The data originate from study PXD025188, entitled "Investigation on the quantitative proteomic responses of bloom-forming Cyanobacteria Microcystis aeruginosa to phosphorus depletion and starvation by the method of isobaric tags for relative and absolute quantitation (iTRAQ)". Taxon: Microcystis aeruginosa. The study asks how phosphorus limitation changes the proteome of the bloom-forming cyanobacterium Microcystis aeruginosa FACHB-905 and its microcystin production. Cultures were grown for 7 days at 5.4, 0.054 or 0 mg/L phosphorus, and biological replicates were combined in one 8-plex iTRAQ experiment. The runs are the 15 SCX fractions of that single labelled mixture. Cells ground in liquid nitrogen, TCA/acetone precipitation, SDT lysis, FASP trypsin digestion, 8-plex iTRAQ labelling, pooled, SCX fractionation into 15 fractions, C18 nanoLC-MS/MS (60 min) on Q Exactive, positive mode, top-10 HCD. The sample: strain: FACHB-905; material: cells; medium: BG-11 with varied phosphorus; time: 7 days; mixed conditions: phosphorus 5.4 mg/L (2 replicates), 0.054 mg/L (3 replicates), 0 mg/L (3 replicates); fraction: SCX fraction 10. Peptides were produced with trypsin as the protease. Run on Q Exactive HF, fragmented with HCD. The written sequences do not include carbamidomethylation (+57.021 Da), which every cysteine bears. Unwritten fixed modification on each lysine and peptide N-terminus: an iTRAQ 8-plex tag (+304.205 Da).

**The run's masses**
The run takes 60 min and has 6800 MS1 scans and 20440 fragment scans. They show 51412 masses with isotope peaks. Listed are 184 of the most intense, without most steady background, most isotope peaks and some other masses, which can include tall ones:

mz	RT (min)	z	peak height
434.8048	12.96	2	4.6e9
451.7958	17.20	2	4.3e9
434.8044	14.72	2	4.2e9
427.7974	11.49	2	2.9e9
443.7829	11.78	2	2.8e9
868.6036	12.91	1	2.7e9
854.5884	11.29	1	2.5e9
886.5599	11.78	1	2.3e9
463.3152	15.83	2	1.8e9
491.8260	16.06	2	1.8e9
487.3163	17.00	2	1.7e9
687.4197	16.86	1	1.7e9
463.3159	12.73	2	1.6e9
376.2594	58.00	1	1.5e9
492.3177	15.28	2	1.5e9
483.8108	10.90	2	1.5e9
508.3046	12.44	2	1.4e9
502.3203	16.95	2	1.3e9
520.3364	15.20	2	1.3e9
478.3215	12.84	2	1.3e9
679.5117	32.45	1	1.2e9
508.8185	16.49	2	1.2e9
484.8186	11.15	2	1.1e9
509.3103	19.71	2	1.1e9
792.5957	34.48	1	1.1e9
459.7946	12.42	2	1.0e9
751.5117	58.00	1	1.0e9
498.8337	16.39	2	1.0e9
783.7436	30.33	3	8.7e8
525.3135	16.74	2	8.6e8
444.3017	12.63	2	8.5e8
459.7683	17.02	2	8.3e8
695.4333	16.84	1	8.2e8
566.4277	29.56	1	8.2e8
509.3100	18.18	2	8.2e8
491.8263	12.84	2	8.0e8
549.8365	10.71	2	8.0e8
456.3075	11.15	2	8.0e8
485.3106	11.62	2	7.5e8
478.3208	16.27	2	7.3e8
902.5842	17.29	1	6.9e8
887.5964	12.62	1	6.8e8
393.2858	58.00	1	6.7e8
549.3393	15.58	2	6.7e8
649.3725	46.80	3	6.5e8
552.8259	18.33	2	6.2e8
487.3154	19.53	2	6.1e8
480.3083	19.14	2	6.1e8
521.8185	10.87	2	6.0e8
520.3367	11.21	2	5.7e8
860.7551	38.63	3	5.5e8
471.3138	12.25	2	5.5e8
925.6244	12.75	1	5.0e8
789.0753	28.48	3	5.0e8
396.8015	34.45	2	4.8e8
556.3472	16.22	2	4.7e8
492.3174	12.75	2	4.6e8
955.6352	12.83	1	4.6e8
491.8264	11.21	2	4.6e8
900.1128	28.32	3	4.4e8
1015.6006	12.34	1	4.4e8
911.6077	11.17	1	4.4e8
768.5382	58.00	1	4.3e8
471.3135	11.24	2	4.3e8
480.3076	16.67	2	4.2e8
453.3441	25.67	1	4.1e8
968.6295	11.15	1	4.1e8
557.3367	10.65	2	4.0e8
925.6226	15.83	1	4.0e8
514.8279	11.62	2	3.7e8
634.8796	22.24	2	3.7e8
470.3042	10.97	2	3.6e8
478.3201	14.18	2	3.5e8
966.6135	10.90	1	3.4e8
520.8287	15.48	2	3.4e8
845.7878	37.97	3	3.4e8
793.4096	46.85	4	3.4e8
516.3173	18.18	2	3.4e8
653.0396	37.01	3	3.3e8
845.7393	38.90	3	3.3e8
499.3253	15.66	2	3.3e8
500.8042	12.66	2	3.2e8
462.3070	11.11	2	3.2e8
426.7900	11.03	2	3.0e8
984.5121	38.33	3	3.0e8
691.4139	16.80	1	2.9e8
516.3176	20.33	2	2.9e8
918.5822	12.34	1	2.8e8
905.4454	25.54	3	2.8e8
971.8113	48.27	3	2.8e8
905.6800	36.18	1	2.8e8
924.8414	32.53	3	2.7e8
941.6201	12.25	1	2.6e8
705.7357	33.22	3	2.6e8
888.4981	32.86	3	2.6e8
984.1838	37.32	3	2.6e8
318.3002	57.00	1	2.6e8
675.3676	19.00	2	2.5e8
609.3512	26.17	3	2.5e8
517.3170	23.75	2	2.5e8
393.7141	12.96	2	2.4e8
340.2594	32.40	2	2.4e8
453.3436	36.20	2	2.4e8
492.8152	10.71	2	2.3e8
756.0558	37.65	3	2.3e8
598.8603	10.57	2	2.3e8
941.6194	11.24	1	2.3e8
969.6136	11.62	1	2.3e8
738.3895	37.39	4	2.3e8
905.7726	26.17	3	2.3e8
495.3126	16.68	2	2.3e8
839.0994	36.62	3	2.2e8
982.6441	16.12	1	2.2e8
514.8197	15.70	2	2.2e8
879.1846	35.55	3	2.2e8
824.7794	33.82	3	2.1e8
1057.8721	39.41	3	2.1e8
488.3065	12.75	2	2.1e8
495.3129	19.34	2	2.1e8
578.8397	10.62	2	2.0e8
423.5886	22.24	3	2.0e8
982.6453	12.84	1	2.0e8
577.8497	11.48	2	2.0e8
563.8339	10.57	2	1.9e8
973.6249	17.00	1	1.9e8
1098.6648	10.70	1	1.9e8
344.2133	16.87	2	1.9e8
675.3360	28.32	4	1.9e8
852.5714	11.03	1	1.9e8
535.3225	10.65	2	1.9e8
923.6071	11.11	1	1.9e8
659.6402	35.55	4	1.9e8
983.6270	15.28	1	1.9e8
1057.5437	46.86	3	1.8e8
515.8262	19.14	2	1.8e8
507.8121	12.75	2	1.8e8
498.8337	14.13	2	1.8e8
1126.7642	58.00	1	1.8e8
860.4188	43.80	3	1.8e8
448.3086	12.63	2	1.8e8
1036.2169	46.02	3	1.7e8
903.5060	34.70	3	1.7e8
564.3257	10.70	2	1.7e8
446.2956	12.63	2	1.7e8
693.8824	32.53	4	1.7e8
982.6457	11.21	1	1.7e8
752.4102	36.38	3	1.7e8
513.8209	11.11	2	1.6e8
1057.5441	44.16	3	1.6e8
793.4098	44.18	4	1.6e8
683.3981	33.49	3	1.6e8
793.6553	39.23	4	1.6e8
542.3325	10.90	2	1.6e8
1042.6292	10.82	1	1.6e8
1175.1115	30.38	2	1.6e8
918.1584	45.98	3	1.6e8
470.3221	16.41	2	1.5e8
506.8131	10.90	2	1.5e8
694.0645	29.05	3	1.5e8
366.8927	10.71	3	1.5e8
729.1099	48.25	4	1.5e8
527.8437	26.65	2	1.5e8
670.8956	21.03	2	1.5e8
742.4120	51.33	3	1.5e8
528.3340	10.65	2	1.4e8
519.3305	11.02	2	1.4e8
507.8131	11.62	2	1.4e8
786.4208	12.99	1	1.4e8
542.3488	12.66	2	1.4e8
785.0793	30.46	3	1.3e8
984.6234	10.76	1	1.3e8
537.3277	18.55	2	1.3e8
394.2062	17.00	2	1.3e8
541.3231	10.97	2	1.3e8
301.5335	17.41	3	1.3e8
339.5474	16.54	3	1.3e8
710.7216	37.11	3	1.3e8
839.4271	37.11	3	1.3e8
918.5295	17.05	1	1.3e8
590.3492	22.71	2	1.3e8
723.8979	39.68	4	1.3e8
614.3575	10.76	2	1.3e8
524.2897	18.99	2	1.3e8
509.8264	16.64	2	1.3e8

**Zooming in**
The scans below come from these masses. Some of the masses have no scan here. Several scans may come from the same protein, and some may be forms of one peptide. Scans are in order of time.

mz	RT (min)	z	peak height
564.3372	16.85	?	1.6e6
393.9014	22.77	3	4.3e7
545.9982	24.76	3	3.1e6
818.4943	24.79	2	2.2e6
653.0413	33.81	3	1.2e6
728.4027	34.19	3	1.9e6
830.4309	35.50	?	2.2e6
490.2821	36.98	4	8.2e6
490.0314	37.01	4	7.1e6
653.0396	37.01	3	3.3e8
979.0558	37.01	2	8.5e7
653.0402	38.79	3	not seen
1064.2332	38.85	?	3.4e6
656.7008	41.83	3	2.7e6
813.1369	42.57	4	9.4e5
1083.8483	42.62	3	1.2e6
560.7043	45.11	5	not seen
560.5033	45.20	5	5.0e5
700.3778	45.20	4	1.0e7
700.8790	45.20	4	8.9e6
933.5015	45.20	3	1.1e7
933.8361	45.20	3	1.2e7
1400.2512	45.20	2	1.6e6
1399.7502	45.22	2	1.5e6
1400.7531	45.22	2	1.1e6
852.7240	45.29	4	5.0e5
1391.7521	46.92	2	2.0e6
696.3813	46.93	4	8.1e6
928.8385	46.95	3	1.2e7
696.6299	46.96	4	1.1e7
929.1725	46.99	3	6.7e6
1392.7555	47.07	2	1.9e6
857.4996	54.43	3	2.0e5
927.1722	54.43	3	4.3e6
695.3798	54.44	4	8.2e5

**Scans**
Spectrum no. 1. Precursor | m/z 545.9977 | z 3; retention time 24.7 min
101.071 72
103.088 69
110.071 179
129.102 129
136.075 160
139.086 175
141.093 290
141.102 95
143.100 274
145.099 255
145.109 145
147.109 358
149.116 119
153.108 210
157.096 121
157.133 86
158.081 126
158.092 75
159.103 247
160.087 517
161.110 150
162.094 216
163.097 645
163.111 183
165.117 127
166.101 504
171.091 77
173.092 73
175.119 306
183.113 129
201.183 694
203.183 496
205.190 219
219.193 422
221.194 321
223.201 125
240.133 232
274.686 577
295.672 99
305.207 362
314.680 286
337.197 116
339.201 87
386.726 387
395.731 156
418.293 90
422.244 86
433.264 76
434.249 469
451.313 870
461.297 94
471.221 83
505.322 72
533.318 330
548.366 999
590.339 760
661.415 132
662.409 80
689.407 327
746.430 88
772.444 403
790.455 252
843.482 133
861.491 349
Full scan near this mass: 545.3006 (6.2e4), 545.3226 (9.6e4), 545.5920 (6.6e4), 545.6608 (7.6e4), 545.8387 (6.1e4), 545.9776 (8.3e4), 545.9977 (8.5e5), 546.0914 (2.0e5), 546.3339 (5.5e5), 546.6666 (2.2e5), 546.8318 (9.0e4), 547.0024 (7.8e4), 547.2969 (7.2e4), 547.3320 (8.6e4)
Ions assigned:
ion	m/z
y1	451.313
y2	548.366
y2++	274.686
y3	662.409
b1	434.249
b2	533.318
b3	590.339
b4	689.407
b5	790.455
b6	861.491
b5-H2O	772.444
b6-H2O	843.482
a2	505.322
a4	661.415
intact tag	305.207
Likeliest peptide: EVGVTALNPK (secure)
Protein: phosphoribulokinase (prk, B0JPU3)

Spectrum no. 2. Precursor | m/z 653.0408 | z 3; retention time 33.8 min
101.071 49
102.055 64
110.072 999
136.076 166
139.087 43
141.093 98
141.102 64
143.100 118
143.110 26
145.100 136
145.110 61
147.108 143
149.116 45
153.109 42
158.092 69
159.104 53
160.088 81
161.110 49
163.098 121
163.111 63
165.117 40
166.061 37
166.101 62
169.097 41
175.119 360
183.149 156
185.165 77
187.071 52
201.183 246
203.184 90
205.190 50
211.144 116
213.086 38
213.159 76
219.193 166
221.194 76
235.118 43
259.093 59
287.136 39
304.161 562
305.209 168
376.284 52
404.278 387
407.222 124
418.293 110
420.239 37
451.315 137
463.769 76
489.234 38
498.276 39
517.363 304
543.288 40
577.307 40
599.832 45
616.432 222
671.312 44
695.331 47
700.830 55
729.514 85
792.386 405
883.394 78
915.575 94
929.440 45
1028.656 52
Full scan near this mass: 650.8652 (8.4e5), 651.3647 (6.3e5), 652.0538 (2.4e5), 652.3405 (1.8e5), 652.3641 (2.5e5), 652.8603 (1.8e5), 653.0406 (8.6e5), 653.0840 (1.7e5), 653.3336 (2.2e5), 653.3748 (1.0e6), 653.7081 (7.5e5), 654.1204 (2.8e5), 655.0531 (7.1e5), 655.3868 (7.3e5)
Ions assigned:
ion	m/z
y1	175.119
y2	304.161
y5	695.331
y6	792.386
y7	929.440
b1	404.278
b2	517.363
b3	616.432
b4	729.514
b6	915.575
b7	1028.656
y1-NH3	158.092
y2-NH3	287.136
a1	376.284
int(PL-CO)	183.149
int(IV-CO)	185.165
int(EG)	187.071
int(PL)	211.144
int(IV)	213.159
int(HP)	235.118
int(PLYD)	489.234
immonium E	102.055
immonium H	110.072
immonium Y	136.076
intact tag	305.209
Likeliest peptide: VIVIEGLHPLYDER (secure)
Protein: phosphoribulokinase (prk, B0JPU3)

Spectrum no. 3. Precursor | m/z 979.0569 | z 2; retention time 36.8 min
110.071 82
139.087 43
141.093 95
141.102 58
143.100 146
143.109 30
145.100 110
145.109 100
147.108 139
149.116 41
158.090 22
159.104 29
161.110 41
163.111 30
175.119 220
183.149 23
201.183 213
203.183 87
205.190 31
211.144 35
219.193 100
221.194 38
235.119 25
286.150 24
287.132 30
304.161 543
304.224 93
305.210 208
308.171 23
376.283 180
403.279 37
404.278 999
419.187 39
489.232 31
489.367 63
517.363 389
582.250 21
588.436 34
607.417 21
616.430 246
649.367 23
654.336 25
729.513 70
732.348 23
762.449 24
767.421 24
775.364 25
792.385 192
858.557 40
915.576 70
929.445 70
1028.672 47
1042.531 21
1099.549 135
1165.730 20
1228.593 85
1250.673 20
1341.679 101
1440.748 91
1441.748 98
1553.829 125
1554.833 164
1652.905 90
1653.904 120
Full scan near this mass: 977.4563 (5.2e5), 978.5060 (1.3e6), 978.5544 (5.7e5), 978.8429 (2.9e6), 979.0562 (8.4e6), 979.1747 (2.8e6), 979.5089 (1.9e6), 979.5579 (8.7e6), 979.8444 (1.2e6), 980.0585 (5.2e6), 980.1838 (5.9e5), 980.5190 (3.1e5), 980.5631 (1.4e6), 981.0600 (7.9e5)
Same neutral mass as scan 2, in a different charge state, but 3 min later. Shared peaks include that scan's b3, b4, b6, b7, y1, y2, y6 and y7.
Ions assigned:
ion	m/z
y1	175.119
y2	304.161
y3	419.187
y4	582.250
y6	792.385
y7	929.445
y8	1042.531
y9	1099.549
y10	1228.593
y11	1341.679
y12	1440.748
y13	1553.829
b1	404.278
b2	517.363
b3	616.430
b4	729.513
b5	858.557
b6	915.576
b7	1028.672
b8	1165.730
y1-NH3	158.090
y2-H2O	286.150
y2-NH3	287.132
y6-NH3	775.364
a1	376.283
a2	489.367
a3	588.436
int(PL-CO)	183.149
int(PL)	211.144
int(HP)	235.119
int(GLH)	308.171
int(PLYD)	489.232
immonium H	110.071
intact tag	305.210
y12 M+1	1441.748
y13 M+1	1554.833
Likeliest peptide: VIVIEGLHPLYDER (secure)
Protein: phosphoribulokinase (prk, B0JPU3)

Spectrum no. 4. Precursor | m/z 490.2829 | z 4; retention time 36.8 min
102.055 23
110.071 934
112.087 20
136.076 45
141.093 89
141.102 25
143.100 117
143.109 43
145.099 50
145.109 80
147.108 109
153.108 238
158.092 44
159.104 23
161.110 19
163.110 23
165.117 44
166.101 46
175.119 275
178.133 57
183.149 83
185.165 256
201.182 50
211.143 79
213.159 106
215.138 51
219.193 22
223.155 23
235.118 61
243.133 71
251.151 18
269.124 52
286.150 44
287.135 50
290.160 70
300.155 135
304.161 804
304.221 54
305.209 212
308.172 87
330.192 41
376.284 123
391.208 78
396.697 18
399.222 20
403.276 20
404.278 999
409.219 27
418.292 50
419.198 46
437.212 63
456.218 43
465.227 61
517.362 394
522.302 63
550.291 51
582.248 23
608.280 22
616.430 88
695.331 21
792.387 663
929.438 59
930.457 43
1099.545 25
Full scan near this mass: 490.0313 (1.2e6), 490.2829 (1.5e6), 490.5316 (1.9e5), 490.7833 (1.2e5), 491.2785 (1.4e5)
Ions assigned:
ion	m/z
y1	175.119
y2	304.161
y4	582.248
y5	695.331
y6	792.387
y6++	396.697
y7	929.438
y7++	465.227
y9	1099.545
b1	404.278
b2	517.362
b3	616.430
y1-NH3	158.092
y2-H2O	286.150
y2-NH3	287.135
y7-H2O++	456.218
a1	376.284
int(PL-CO)	183.149
int(IV-CO)	185.165
int(PL)	211.143
int(IV)	213.159
int(IE-CO)	215.138
int(LH-CO)	223.155
int(HP)	235.118
int(IE)	243.133
int(LH)	251.151
int(IEG)	300.155
int(GLH)	308.172
int(VIEG)	399.222
int(EGLH)	437.212
immonium E	102.055
immonium H	110.071
immonium R-NH3	112.087
immonium Y	136.076
intact tag	305.209
Likeliest peptide: VIVIEGLHPLYDER with an M+1 precursor (secure)
Protein: phosphoribulokinase (prk, B0JPU3)

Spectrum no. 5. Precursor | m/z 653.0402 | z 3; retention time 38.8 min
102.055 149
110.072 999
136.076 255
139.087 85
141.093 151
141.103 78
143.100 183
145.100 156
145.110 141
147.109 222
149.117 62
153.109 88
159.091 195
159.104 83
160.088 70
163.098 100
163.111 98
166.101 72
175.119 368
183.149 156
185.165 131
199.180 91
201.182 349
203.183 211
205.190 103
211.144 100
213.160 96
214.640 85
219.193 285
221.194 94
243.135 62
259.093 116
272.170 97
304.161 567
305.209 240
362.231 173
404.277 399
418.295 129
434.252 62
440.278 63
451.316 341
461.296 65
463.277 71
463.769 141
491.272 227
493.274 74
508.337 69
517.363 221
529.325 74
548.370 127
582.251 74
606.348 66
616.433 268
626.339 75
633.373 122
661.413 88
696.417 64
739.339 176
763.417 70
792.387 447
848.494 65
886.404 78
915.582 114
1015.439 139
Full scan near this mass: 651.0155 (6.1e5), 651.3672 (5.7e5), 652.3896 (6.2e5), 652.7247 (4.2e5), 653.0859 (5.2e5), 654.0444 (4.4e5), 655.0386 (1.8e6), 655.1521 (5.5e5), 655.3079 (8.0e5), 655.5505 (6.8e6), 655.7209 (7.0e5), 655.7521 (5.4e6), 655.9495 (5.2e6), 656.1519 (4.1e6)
The same neutral mass as scan 3, in a different charge state, but 2 min later. Recurring here: scan 3's b1, b2, b3, b6, y1, y2, y4 and y6.
Ions assigned:
ion	m/z
y1	175.119
y2	304.161
y4	582.251
y6	792.387
b1	404.277
b2	517.363
b3	616.433
b6	915.582
immonium E	102.055
immonium H	110.072
immonium Y	136.076
Likeliest peptide: VIVIEGLHPLYDER (secure)
Protein: phosphoribulokinase (prk, B0JPU3)

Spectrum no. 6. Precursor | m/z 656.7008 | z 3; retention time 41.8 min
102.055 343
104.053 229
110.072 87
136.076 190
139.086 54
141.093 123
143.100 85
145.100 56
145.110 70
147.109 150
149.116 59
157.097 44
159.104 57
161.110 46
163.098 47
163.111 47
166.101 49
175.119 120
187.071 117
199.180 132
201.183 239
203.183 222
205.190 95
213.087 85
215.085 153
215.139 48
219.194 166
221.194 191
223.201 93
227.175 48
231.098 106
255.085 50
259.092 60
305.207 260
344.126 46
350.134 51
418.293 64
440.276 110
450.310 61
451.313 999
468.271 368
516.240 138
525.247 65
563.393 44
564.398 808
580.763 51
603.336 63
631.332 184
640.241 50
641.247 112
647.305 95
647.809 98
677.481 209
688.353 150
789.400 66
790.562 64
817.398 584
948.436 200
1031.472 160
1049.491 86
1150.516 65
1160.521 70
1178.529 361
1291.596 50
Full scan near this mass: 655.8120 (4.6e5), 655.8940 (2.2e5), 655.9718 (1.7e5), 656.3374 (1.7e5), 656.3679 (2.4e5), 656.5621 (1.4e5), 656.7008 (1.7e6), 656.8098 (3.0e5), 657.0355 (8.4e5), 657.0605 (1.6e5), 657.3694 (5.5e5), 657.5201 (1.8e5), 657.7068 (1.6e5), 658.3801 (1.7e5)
Ions assigned:
ion	m/z
y1	451.313
y2	564.398
y3	677.481
y4	790.562
b1	468.271
b2	631.332
b3	688.353
b4	817.398
b5	948.436
b6	1049.491
b7	1178.529
b8	1291.596
b6-H2O	1031.472
b7-H2O	1160.521
a1	440.276
a2	603.336
a4	789.400
int(GE)	187.071
int(LL-CO)	199.180
int(TE-H2O)	213.087
int(LL)	227.175
int(TE)	231.098
int(YGE)	350.134
immonium E	102.055
immonium M	104.053
immonium Y	136.076
intact tag	305.207
Likeliest peptide: YYGEMTELLLK (secure)
Protein: phosphoribulokinase (prk, B0JPU3)

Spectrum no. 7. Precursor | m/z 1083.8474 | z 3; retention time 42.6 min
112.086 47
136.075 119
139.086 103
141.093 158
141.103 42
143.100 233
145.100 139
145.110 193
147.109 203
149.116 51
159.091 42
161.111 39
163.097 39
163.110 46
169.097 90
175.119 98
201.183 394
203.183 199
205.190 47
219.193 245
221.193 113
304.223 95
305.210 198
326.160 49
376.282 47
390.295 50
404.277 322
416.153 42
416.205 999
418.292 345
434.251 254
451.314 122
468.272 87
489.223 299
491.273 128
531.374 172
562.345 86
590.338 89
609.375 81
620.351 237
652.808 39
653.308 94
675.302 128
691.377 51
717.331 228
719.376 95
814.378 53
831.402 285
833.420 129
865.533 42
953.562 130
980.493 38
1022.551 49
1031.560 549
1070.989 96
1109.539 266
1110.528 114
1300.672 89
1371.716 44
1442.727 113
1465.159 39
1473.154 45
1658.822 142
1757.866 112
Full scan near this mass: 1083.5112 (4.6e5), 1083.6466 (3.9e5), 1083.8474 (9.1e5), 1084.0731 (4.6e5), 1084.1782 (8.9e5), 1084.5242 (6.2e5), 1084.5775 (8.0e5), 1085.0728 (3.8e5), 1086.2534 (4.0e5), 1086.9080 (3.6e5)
Ions assigned:
ion	m/z
y1	175.119
y4	489.223
y6	831.402
y6++	416.205
y11++	652.808
y12++	717.331
b1	434.251
b2	491.273
b3	590.338
b4	719.376
b5	833.420
b6	980.493
b7	1109.539
y6-NH3	814.378
a3	562.345
immonium R-NH3	112.086
immonium Y	136.075
immonium W	159.091
intact tag	305.210
y11++ M+1	653.308
Likeliest peptide: EGVENFEPAYLFDEGSTIDWRPCGR with an M+1 precursor (secure)
Protein: phosphoribulokinase (prk, B0JPU3)

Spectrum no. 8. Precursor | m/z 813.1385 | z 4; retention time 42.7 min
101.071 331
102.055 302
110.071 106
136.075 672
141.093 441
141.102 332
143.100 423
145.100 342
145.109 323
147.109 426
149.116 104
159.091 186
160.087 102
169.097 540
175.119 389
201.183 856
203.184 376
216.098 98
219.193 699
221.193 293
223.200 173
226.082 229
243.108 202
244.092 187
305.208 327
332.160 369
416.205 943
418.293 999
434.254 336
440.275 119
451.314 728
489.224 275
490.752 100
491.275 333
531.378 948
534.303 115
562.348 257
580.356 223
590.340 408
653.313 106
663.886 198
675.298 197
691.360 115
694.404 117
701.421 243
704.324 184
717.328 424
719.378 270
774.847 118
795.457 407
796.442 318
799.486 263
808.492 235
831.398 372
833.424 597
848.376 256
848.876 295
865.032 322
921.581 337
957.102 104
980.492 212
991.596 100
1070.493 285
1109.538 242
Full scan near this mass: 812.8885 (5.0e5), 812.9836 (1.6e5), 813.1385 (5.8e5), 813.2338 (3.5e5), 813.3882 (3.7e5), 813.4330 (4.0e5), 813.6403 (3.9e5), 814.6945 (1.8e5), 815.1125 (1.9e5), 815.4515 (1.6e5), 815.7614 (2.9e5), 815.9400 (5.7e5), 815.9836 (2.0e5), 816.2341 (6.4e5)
Ions assigned:
ion	m/z
y1	175.119
y4	489.224
y6	831.398
y6++	416.205
y12++	717.328
y13++	774.847
y14++	848.376
y18++	1070.493
b1	434.254
b2	491.275
b3	590.340
b4	719.378
b5	833.424
b6	980.492
b7	1109.538
a3	562.348
int(PAY)	332.160
immonium E	102.055
immonium Y	136.075
immonium W	159.091
intact tag	305.208
y14++ M+1	848.876
Likeliest peptide: EGVENFEPAYLFDEGSTIDWRPCGR with an M+1 precursor (secure)
Protein: phosphoribulokinase (prk, B0JPU3)

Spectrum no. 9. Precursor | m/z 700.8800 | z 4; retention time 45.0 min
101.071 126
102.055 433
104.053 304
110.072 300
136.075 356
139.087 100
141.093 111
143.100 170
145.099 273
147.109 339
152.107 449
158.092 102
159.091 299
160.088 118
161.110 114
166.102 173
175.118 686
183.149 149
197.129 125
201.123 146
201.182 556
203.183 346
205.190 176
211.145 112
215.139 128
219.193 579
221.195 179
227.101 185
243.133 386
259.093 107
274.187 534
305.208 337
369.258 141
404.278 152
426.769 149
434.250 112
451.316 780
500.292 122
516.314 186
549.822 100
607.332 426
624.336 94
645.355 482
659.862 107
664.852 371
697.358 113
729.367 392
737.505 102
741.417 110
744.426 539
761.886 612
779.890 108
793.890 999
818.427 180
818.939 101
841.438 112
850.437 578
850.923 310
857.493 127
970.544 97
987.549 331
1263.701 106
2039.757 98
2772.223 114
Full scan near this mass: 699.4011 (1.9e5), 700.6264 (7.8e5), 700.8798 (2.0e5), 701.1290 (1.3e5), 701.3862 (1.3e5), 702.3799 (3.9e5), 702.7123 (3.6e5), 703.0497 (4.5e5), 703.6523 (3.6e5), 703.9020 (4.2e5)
Ions assigned:
ion	m/z
y1	175.118
y2	274.187
y4	516.314
y5	645.355
y6	744.426
y7	857.493
y14++	850.923
b1	737.505
b1++	369.258
b2++	426.769
b3++	500.292
b4++	549.822
b5++	607.332
b6++	664.852
b7++	729.367
b8++	793.890
b9++	850.437
y1-NH3	158.092
b9-H2O++	841.438
int(EL-CO)	215.139
int(EL)	243.133
int(EE)	259.093
immonium E	102.055
immonium M	104.053
intact tag	305.208
Likeliest peptide: KDM[Oxidation]VDDEELLELVELEVR with an M+2 precursor (secure)
Protein: Elongation factor Tu (tuf, B0JSE0)

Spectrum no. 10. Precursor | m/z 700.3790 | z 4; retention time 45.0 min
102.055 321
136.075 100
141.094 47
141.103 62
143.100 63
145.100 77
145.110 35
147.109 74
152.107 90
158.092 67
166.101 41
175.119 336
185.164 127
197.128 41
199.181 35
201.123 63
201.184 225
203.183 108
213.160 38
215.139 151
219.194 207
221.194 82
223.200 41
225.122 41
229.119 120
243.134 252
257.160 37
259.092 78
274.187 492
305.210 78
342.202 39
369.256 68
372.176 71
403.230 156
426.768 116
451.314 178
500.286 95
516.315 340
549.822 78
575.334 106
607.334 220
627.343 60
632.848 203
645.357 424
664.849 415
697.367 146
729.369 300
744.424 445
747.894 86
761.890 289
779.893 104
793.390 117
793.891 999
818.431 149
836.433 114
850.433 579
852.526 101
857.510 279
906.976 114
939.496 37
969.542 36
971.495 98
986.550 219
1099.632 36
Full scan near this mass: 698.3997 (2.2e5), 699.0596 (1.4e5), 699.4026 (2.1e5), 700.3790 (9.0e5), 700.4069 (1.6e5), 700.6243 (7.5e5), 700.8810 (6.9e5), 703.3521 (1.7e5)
Ions assigned:
ion	m/z
y1	175.119
y2	274.187
y3	403.230
y4	516.315
y5	645.357
y6	744.424
y7	857.510
y8	986.550
y9	1099.632
b1++	369.256
b2	852.526
b2++	426.768
b3++	500.286
b4++	549.822
b5++	607.334
b6++	664.849
b7++	729.369
b8++	793.891
b9++	850.433
b10++	906.976
b11++	971.495
y1-NH3	158.092
y2-NH3	257.160
y5-H2O	627.343
int(LV-CO)	185.164
int(VE-CO)	201.123
int(LV)	213.160
int(EL-CO)	215.139
int(EL-H2O)	225.122
int(VE)	229.119
int(EL)	243.134
int(EE)	259.092
int(ELV)	342.202
int(EEL)	372.176
immonium E	102.055
intact tag	305.210
Likeliest peptide: KDM[Oxidation]VDDEELLELVELEVR (secure)
Protein: Elongation factor Tu (tuf, B0JSE0)

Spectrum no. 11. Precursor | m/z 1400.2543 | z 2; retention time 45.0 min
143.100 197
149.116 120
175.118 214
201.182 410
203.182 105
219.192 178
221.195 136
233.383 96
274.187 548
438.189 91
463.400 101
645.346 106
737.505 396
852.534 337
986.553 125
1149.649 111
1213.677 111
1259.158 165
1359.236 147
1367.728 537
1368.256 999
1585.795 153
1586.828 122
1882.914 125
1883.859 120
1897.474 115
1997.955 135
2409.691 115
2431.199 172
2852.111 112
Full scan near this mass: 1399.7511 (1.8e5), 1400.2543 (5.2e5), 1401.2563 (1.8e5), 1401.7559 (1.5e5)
Ions assigned:
ion	m/z
y1	175.118
y2	274.187
y5	645.346
y8	986.553
b1	737.505
b2	852.534
b5	1213.677
Likeliest peptide: KDM[Oxidation]VDDEELLELVELEVR with an M+1 precursor (probable)
Protein: Elongation factor Tu (tuf, B0JSE0)

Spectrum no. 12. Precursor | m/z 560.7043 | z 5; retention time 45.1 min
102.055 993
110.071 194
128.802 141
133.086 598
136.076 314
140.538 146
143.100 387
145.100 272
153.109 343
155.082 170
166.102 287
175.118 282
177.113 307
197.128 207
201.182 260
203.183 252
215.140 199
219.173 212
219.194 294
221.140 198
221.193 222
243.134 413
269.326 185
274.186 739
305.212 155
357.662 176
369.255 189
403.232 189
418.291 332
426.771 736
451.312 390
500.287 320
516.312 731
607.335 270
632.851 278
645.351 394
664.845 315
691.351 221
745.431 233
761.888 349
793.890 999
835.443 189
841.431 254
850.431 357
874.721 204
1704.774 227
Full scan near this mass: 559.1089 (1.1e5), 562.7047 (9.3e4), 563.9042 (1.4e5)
Ions assigned:
ion	m/z
y1	175.118
y2	274.186
y3	403.232
y4	516.312
y5	645.351
b1++	369.255
b2++	426.771
b3++	500.287
b5++	607.335
b6++	664.845
b8++	793.890
b9++	850.431
b9-H2O++	841.431
immonium E	102.055
intact tag	305.212
Likeliest peptide: KDM[Oxidation]VDDEELLELVELEVR with an M+1 precursor (secure)
Protein: Elongation factor Tu (tuf, B0JSE0)

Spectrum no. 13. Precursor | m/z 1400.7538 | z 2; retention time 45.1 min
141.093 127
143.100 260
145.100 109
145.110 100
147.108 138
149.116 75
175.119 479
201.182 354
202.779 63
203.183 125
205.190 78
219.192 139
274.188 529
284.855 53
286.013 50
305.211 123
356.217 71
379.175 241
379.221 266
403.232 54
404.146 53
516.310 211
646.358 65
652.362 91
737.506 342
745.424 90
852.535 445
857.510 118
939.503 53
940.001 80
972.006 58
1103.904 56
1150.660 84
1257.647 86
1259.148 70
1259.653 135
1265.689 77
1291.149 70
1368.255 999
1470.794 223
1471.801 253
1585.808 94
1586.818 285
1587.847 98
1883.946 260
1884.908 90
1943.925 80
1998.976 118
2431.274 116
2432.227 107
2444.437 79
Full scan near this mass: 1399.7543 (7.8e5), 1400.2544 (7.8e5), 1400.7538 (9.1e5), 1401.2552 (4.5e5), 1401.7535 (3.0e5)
Ions assigned:
ion	m/z
y1	175.119
y2	274.188
y3	403.232
y4	516.310
y7	857.510
y12	1470.794
y13	1585.808
b1	737.506
b2	852.535
int(ELL)	356.217
intact tag	305.211
y12 M+1	1471.801
y13 M+1	1586.818
Likeliest peptide: KDM[Oxidation]VDDEELLELVELEVR with an M+2 precursor (secure)
Protein: Elongation factor Tu (tuf, B0JSE0)

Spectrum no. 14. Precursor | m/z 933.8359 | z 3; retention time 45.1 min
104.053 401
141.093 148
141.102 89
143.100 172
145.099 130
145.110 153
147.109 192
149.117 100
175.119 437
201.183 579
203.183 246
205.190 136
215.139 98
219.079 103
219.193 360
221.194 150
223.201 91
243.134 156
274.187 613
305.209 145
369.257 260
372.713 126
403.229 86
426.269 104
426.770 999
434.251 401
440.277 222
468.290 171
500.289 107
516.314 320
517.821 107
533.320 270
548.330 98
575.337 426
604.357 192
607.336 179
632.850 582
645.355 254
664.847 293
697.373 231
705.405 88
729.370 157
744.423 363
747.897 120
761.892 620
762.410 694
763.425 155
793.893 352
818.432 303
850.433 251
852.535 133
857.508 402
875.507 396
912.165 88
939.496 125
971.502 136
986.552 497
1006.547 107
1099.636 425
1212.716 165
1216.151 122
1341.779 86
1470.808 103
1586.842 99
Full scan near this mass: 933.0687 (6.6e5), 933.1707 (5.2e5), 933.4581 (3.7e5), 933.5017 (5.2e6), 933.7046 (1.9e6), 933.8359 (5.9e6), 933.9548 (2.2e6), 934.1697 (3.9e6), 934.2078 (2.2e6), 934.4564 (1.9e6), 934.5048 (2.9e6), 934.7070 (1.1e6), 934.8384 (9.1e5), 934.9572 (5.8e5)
Ions assigned:
ion	m/z
y1	175.119
y2	274.187
y3	403.229
y4	516.314
y5	645.355
y6	744.423
y6++	372.713
y7	857.508
y8	986.552
y9	1099.636
y10	1212.716
y11	1341.779
y12	1470.808
b1++	369.257
b2	852.535
b2++	426.770
b3++	500.289
b5++	607.336
b6++	664.847
b7++	729.370
b8++	793.893
b9++	850.433
b11++	971.502
parent-CH4SO+++	912.165
int(EL-CO)	215.139
int(EL)	243.134
immonium M	104.053
intact tag	305.209
Likeliest peptide: KDM[Oxidation]VDDEELLELVELEVR with an M+1 precursor (secure)
Protein: Elongation factor Tu (tuf, B0JSE0)

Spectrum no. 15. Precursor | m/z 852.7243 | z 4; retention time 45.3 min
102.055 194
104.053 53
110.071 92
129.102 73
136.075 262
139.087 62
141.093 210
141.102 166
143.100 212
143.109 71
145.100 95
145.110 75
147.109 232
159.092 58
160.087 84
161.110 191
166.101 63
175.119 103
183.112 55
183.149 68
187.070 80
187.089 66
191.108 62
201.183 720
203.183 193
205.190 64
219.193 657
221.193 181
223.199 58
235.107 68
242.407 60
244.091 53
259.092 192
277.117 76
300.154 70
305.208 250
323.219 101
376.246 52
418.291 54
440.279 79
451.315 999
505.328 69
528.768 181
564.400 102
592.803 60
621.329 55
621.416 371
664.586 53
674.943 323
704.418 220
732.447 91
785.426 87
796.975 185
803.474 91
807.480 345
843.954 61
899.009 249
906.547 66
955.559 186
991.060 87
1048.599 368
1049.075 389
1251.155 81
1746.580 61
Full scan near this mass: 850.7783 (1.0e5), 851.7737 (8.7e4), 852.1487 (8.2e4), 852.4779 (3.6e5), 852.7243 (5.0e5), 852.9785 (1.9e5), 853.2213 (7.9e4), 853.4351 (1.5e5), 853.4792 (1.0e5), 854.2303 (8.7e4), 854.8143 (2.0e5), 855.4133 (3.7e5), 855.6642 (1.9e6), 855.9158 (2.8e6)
Ions assigned:
ion	m/z
y1	451.315
y2	564.400
y3	621.416
y5	807.480
y6	906.547
b2	505.328
b4	704.418
b5	803.474
b7++	674.943
b8++	732.447
b9++	796.975
b11++	899.009
b12++	955.559
b13++	991.060
b14++	1048.599
b17++	1251.155
int(GEG)	244.091
int(IAD)	300.154
immonium E	102.055
intact tag	305.208
Likeliest peptide: SIAQVLKDEGFIADFEEVGEGIK with an M+1 precursor (secure)
Protein: Small ribosomal subunit protein uS8 (rpsH, B0JHZ0)

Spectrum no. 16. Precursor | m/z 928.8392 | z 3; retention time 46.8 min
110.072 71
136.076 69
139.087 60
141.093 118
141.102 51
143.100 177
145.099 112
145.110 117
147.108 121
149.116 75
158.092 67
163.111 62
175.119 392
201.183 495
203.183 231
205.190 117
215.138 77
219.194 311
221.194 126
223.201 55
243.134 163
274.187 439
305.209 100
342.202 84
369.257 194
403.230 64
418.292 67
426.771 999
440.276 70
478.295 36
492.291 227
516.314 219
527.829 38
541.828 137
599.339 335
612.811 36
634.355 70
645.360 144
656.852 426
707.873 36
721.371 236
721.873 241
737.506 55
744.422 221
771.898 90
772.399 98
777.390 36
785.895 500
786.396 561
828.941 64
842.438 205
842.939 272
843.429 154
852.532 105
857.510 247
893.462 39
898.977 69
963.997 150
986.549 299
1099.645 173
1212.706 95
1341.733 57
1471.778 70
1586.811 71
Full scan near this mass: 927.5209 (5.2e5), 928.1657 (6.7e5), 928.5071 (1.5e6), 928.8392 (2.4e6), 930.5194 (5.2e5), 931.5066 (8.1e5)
Ions assigned:
ion	m/z
y1	175.119
y2	274.187
y3	403.230
y4	516.314
y5	645.360
y6	744.422
y7	857.510
y8	986.549
y9	1099.645
y10	1212.706
b1	737.506
b1++	369.257
b2	852.532
b2++	426.771
b3++	492.291
b4++	541.828
b5++	599.339
b6++	656.852
b7++	721.371
b8++	785.895
b9++	842.438
b10++	898.977
y1-NH3	158.092
b8-NH3++	777.390
int(EL-CO)	215.138
int(EL)	243.134
int(ELV)	342.202
b7++ M+1	721.873
b8++ M+1	786.396
b9++ M+1	842.939
Likeliest peptide: KDMVDDEELLELVELEVR with an M+2 precursor (secure)
Protein: Elongation factor Tu (tuf, B0JSE0)

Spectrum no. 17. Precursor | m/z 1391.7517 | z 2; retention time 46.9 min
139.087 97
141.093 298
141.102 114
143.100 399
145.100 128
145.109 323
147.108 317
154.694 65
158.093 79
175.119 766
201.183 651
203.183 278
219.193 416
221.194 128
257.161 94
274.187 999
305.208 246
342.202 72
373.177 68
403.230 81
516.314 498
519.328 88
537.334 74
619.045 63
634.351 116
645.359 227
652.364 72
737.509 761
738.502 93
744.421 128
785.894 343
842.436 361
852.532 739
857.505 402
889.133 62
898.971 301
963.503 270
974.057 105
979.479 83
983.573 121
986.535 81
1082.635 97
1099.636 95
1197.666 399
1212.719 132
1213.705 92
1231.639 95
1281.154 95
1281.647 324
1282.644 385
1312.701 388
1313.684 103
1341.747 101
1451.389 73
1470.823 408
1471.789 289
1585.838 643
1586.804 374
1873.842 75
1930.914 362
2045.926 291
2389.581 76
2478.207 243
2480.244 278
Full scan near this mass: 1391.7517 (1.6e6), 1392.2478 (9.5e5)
Against scan 10, this peptide measures about 16.00 Da lighter. The peaks in common include that scan's y2, y3, y4, y5, y6, y7, y8 and y9. Moved by the same mass, divided by the ion's charge: that scan's b9++ to 842.436, b10++ to 898.971, b11++ to 963.503.
Ions assigned:
ion	m/z
y1	175.119
y2	274.187
y3	403.230
y4	516.314
y5	645.359
y6	744.421
y7	857.505
y8	986.535
y9	1099.636
y10	1212.719
y11	1341.747
y12	1470.823
y13	1585.838
b1	737.509
b2	852.532
b3	983.573
b4	1082.635
b5	1197.666
b6	1312.701
b9++	842.436
b10++	898.971
b11++	963.503
y1-NH3	158.093
y2-NH3	257.161
int(ELV)	342.202
Likeliest peptide: KDMVDDEELLELVELEVR (secure)
Protein: Elongation factor Tu (tuf, B0JSE0)

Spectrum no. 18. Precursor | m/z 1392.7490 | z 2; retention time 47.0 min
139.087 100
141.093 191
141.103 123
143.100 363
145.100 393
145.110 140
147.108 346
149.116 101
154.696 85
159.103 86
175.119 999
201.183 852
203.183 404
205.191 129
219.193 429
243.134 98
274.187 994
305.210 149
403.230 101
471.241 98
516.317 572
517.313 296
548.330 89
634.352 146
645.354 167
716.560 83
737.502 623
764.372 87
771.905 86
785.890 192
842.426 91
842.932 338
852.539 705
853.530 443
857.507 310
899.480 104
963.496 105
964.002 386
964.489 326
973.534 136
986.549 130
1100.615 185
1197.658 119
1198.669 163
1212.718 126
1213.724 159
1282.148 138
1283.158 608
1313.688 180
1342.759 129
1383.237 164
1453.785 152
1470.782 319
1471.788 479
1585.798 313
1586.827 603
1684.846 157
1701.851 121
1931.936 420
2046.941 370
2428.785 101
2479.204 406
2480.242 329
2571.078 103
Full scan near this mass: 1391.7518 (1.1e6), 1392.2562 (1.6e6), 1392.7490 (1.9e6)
Ions assigned:
ion	m/z
y1	175.119
y2	274.187
y3	403.230
y4	516.317
y5	645.354
y7	857.507
y8	986.549
y10	1212.718
y12	1470.782
b1	737.502
b2	852.539
b5	1197.658
b9++	842.426
b11++	963.496
y12-NH3	1453.785
parent-NH3++	1383.237
int(ELVE)	471.241
intact tag	305.210
b9++ M+1	842.932
b11++ M+1	964.002
b5 M+1	1198.669
y10 M+1	1213.724
y12 M+1	1471.788
Likeliest peptide: KDMVDDEELLELVELEVR with an M+2 precursor (secure)
Protein: Elongation factor Tu (tuf, B0JSE0)

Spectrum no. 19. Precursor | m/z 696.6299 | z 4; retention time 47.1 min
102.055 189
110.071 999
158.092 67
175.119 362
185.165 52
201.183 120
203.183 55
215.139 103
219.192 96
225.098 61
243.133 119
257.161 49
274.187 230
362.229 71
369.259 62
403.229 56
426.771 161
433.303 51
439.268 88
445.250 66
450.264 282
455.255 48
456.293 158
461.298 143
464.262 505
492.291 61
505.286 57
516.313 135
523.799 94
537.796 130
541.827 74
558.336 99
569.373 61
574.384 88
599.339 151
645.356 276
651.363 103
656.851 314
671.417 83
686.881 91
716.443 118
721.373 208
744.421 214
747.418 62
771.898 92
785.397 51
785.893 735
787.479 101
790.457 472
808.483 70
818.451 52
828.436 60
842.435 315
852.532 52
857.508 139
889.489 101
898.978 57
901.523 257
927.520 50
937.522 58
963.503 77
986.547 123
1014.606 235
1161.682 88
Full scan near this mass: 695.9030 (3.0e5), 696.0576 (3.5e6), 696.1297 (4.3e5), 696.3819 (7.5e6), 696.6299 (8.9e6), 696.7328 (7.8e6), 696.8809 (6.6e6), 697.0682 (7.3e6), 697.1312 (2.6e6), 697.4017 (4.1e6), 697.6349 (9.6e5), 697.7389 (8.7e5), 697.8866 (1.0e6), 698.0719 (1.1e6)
Ions assigned:
ion	m/z
y1	175.119
y2	274.187
y3	403.229
y4	516.313
y5	645.356
y6	744.421
y7	857.508
y8	986.547
b1++	369.259
b2	852.532
b2++	426.771
b3++	492.291
b4++	541.827
b5++	599.339
b6++	656.851
b7++	721.373
b8++	785.893
b9++	842.435
b10++	898.978
b11++	963.503
y1-NH3	158.092
y2-NH3	257.161
immonium E	102.055
Likeliest peptide: KDMVDDEELLELVELEVR with an M+1 precursor (secure)
Protein: Elongation factor Tu (tuf, B0JSE0)

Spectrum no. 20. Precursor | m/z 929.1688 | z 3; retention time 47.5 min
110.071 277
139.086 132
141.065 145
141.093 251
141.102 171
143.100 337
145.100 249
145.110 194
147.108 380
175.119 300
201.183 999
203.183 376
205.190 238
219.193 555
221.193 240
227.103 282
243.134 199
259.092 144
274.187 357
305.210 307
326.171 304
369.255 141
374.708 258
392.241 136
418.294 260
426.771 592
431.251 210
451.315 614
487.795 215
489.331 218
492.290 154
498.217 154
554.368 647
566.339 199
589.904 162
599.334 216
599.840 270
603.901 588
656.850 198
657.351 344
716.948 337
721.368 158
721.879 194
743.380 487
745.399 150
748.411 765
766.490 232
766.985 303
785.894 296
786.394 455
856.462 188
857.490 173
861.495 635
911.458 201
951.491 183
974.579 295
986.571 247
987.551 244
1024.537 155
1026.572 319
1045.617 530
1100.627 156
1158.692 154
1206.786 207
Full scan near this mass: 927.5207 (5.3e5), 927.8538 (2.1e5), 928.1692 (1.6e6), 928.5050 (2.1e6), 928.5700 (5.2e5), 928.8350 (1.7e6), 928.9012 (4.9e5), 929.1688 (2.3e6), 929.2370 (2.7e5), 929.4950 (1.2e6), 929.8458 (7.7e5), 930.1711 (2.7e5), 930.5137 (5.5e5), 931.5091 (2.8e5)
Ions assigned:
ion	m/z
y1	175.119
y2	274.187
y7	857.490
y8	986.571
b1++	369.255
b2++	426.771
b3++	492.290
b5++	599.334
b6++	656.850
b7++	721.368
b8++	785.894
intact tag	305.210
b5++ M+1	599.840
b6++ M+1	657.351
b8++ M+1	786.394
Likeliest peptide: KDMVDDEELLELVELEVR with an M+3 precursor (probable)
Protein: Elongation factor Tu (tuf, B0JSE0)

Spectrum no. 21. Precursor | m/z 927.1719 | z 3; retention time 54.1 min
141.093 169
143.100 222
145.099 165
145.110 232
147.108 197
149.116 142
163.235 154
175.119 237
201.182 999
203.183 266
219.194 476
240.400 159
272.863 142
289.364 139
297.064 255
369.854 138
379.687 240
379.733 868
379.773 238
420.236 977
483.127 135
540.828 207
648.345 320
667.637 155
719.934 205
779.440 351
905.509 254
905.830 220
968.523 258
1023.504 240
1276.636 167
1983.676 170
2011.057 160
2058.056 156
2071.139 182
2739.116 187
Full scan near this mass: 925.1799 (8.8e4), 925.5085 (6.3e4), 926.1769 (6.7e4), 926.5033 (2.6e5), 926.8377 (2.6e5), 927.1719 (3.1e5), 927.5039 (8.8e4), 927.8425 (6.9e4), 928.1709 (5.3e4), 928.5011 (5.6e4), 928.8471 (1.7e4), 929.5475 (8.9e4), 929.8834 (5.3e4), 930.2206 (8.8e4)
Ions assigned:
ion	m/z
y1	175.119
y7	779.440
y9	1023.504
b1	420.236
b3	648.345
b4++	540.828
Likeliest peptide: DIDKPFLM[Oxidation]AVEDVFSITGR with an M+2 precursor (probable)
Protein: Elongation factor Tu (tuf, B0JSE0)

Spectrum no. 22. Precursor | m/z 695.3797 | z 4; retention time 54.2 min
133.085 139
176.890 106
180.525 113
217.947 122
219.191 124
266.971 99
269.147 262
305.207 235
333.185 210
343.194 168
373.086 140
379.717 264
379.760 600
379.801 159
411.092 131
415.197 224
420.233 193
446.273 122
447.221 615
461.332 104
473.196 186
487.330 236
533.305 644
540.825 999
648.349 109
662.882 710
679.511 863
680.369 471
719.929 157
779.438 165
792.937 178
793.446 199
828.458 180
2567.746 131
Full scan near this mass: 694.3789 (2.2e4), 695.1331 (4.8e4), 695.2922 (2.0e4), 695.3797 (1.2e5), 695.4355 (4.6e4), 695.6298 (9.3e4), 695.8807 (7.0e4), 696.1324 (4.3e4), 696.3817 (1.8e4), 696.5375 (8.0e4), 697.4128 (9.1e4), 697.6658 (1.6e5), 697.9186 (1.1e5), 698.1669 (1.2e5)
Ions assigned:
ion	m/z
y3	333.185
y4	446.273
y5	533.305
y6	680.369
y7	779.438
b1	420.233
b3	648.349
b4++	540.825
b6++	662.882
b8++	792.937
b9++	828.458
Likeliest peptide: DIDKPFLM[Oxidation]AVEDVFSITGR with an M+1 precursor (secure)
Protein: Elongation factor Tu (tuf, B0JSE0)

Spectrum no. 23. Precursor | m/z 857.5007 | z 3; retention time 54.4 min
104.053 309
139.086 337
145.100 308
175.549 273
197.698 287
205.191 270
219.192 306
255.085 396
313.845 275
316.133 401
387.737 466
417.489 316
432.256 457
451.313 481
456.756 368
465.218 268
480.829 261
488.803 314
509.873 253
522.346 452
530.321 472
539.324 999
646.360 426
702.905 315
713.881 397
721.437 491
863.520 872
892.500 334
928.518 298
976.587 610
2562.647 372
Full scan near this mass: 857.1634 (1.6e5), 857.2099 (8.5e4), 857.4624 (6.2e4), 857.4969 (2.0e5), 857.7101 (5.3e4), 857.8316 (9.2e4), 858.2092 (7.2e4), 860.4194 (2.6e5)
Ions assigned:
ion	m/z
y1	451.313
y2	522.346
y6	892.500
b4	721.437
b6	863.520
b7	976.587
immonium M	104.053
Likeliest peptide: TTLTAAITMTLAALGNAQAK with an M+1 precursor (probable)
Protein: Elongation factor Tu (tuf, B0JSE0)

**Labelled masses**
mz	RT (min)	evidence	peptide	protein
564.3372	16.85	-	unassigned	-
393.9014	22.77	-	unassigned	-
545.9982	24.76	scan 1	EVGVTALNPK	prk
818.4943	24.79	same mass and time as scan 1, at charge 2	EVGVTALNPK	prk
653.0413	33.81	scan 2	VIVIEGLHPLYDER	prk
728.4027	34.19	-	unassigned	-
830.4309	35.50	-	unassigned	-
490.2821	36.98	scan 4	VIVIEGLHPLYDER with an M+1 precursor	prk
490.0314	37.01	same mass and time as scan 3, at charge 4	VIVIEGLHPLYDER	prk
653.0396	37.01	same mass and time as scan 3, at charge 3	VIVIEGLHPLYDER	prk
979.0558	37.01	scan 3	VIVIEGLHPLYDER	prk
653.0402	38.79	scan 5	VIVIEGLHPLYDER	prk
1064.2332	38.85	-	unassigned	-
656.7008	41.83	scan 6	YYGEMTELLLK	prk
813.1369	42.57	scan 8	EGVENFEPAYLFDEGSTIDWRPCGR with an M+1 precursor	prk
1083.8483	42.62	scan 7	EGVENFEPAYLFDEGSTIDWRPCGR with an M+1 precursor	prk
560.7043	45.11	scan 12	KDM[Oxidation]VDDEELLELVELEVR with an M+1 precursor	tuf
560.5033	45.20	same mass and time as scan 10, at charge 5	KDM[Oxidation]VDDEELLELVELEVR	tuf
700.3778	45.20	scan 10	KDM[Oxidation]VDDEELLELVELEVR	tuf
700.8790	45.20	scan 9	KDM[Oxidation]VDDEELLELVELEVR with an M+2 precursor	tuf
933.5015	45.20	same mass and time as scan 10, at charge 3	KDM[Oxidation]VDDEELLELVELEVR	tuf
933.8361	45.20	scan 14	KDM[Oxidation]VDDEELLELVELEVR with an M+1 precursor	tuf
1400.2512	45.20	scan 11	KDM[Oxidation]VDDEELLELVELEVR with an M+1 precursor	tuf
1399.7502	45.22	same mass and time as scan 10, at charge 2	KDM[Oxidation]VDDEELLELVELEVR	tuf
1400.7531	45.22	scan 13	KDM[Oxidation]VDDEELLELVELEVR with an M+2 precursor	tuf
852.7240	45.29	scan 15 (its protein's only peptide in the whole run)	SIAQVLKDEGFIADFEEVGEGIK with an M+1 precursor	rpsH (rests on one peptide)
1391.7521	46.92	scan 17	KDMVDDEELLELVELEVR	tuf
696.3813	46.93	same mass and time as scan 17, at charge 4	KDMVDDEELLELVELEVR	tuf
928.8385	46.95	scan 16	KDMVDDEELLELVELEVR with an M+2 precursor	tuf
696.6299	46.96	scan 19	KDMVDDEELLELVELEVR with an M+1 precursor	tuf
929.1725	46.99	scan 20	KDMVDDEELLELVELEVR with an M+3 precursor	tuf
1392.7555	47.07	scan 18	KDMVDDEELLELVELEVR with an M+2 precursor	tuf
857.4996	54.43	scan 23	TTLTAAITMTLAALGNAQAK with an M+1 precursor	tuf
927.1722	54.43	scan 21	DIDKPFLM[Oxidation]AVEDVFSITGR with an M+2 precursor	tuf
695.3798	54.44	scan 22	DIDKPFLM[Oxidation]AVEDVFSITGR with an M+1 precursor	tuf

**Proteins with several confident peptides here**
- Scans 1, 2, 3, 4, 5, 6, 7 and 8: 4 peptides of phosphoribulokinase (prk, B0JPU3). These scans cover residues 55-64, 107-120, 207-231 and 283-293 of its 333 residues.
- Scans 9, 10, 11, 12, 13, 14, 16, 17, 18, 19, 20, 21, 22 and 23: 3 peptides of Elongation factor Tu (tuf, B0JSE0). These scans cover residues 26-45, 138-155 and 216-234 of its 409 residues.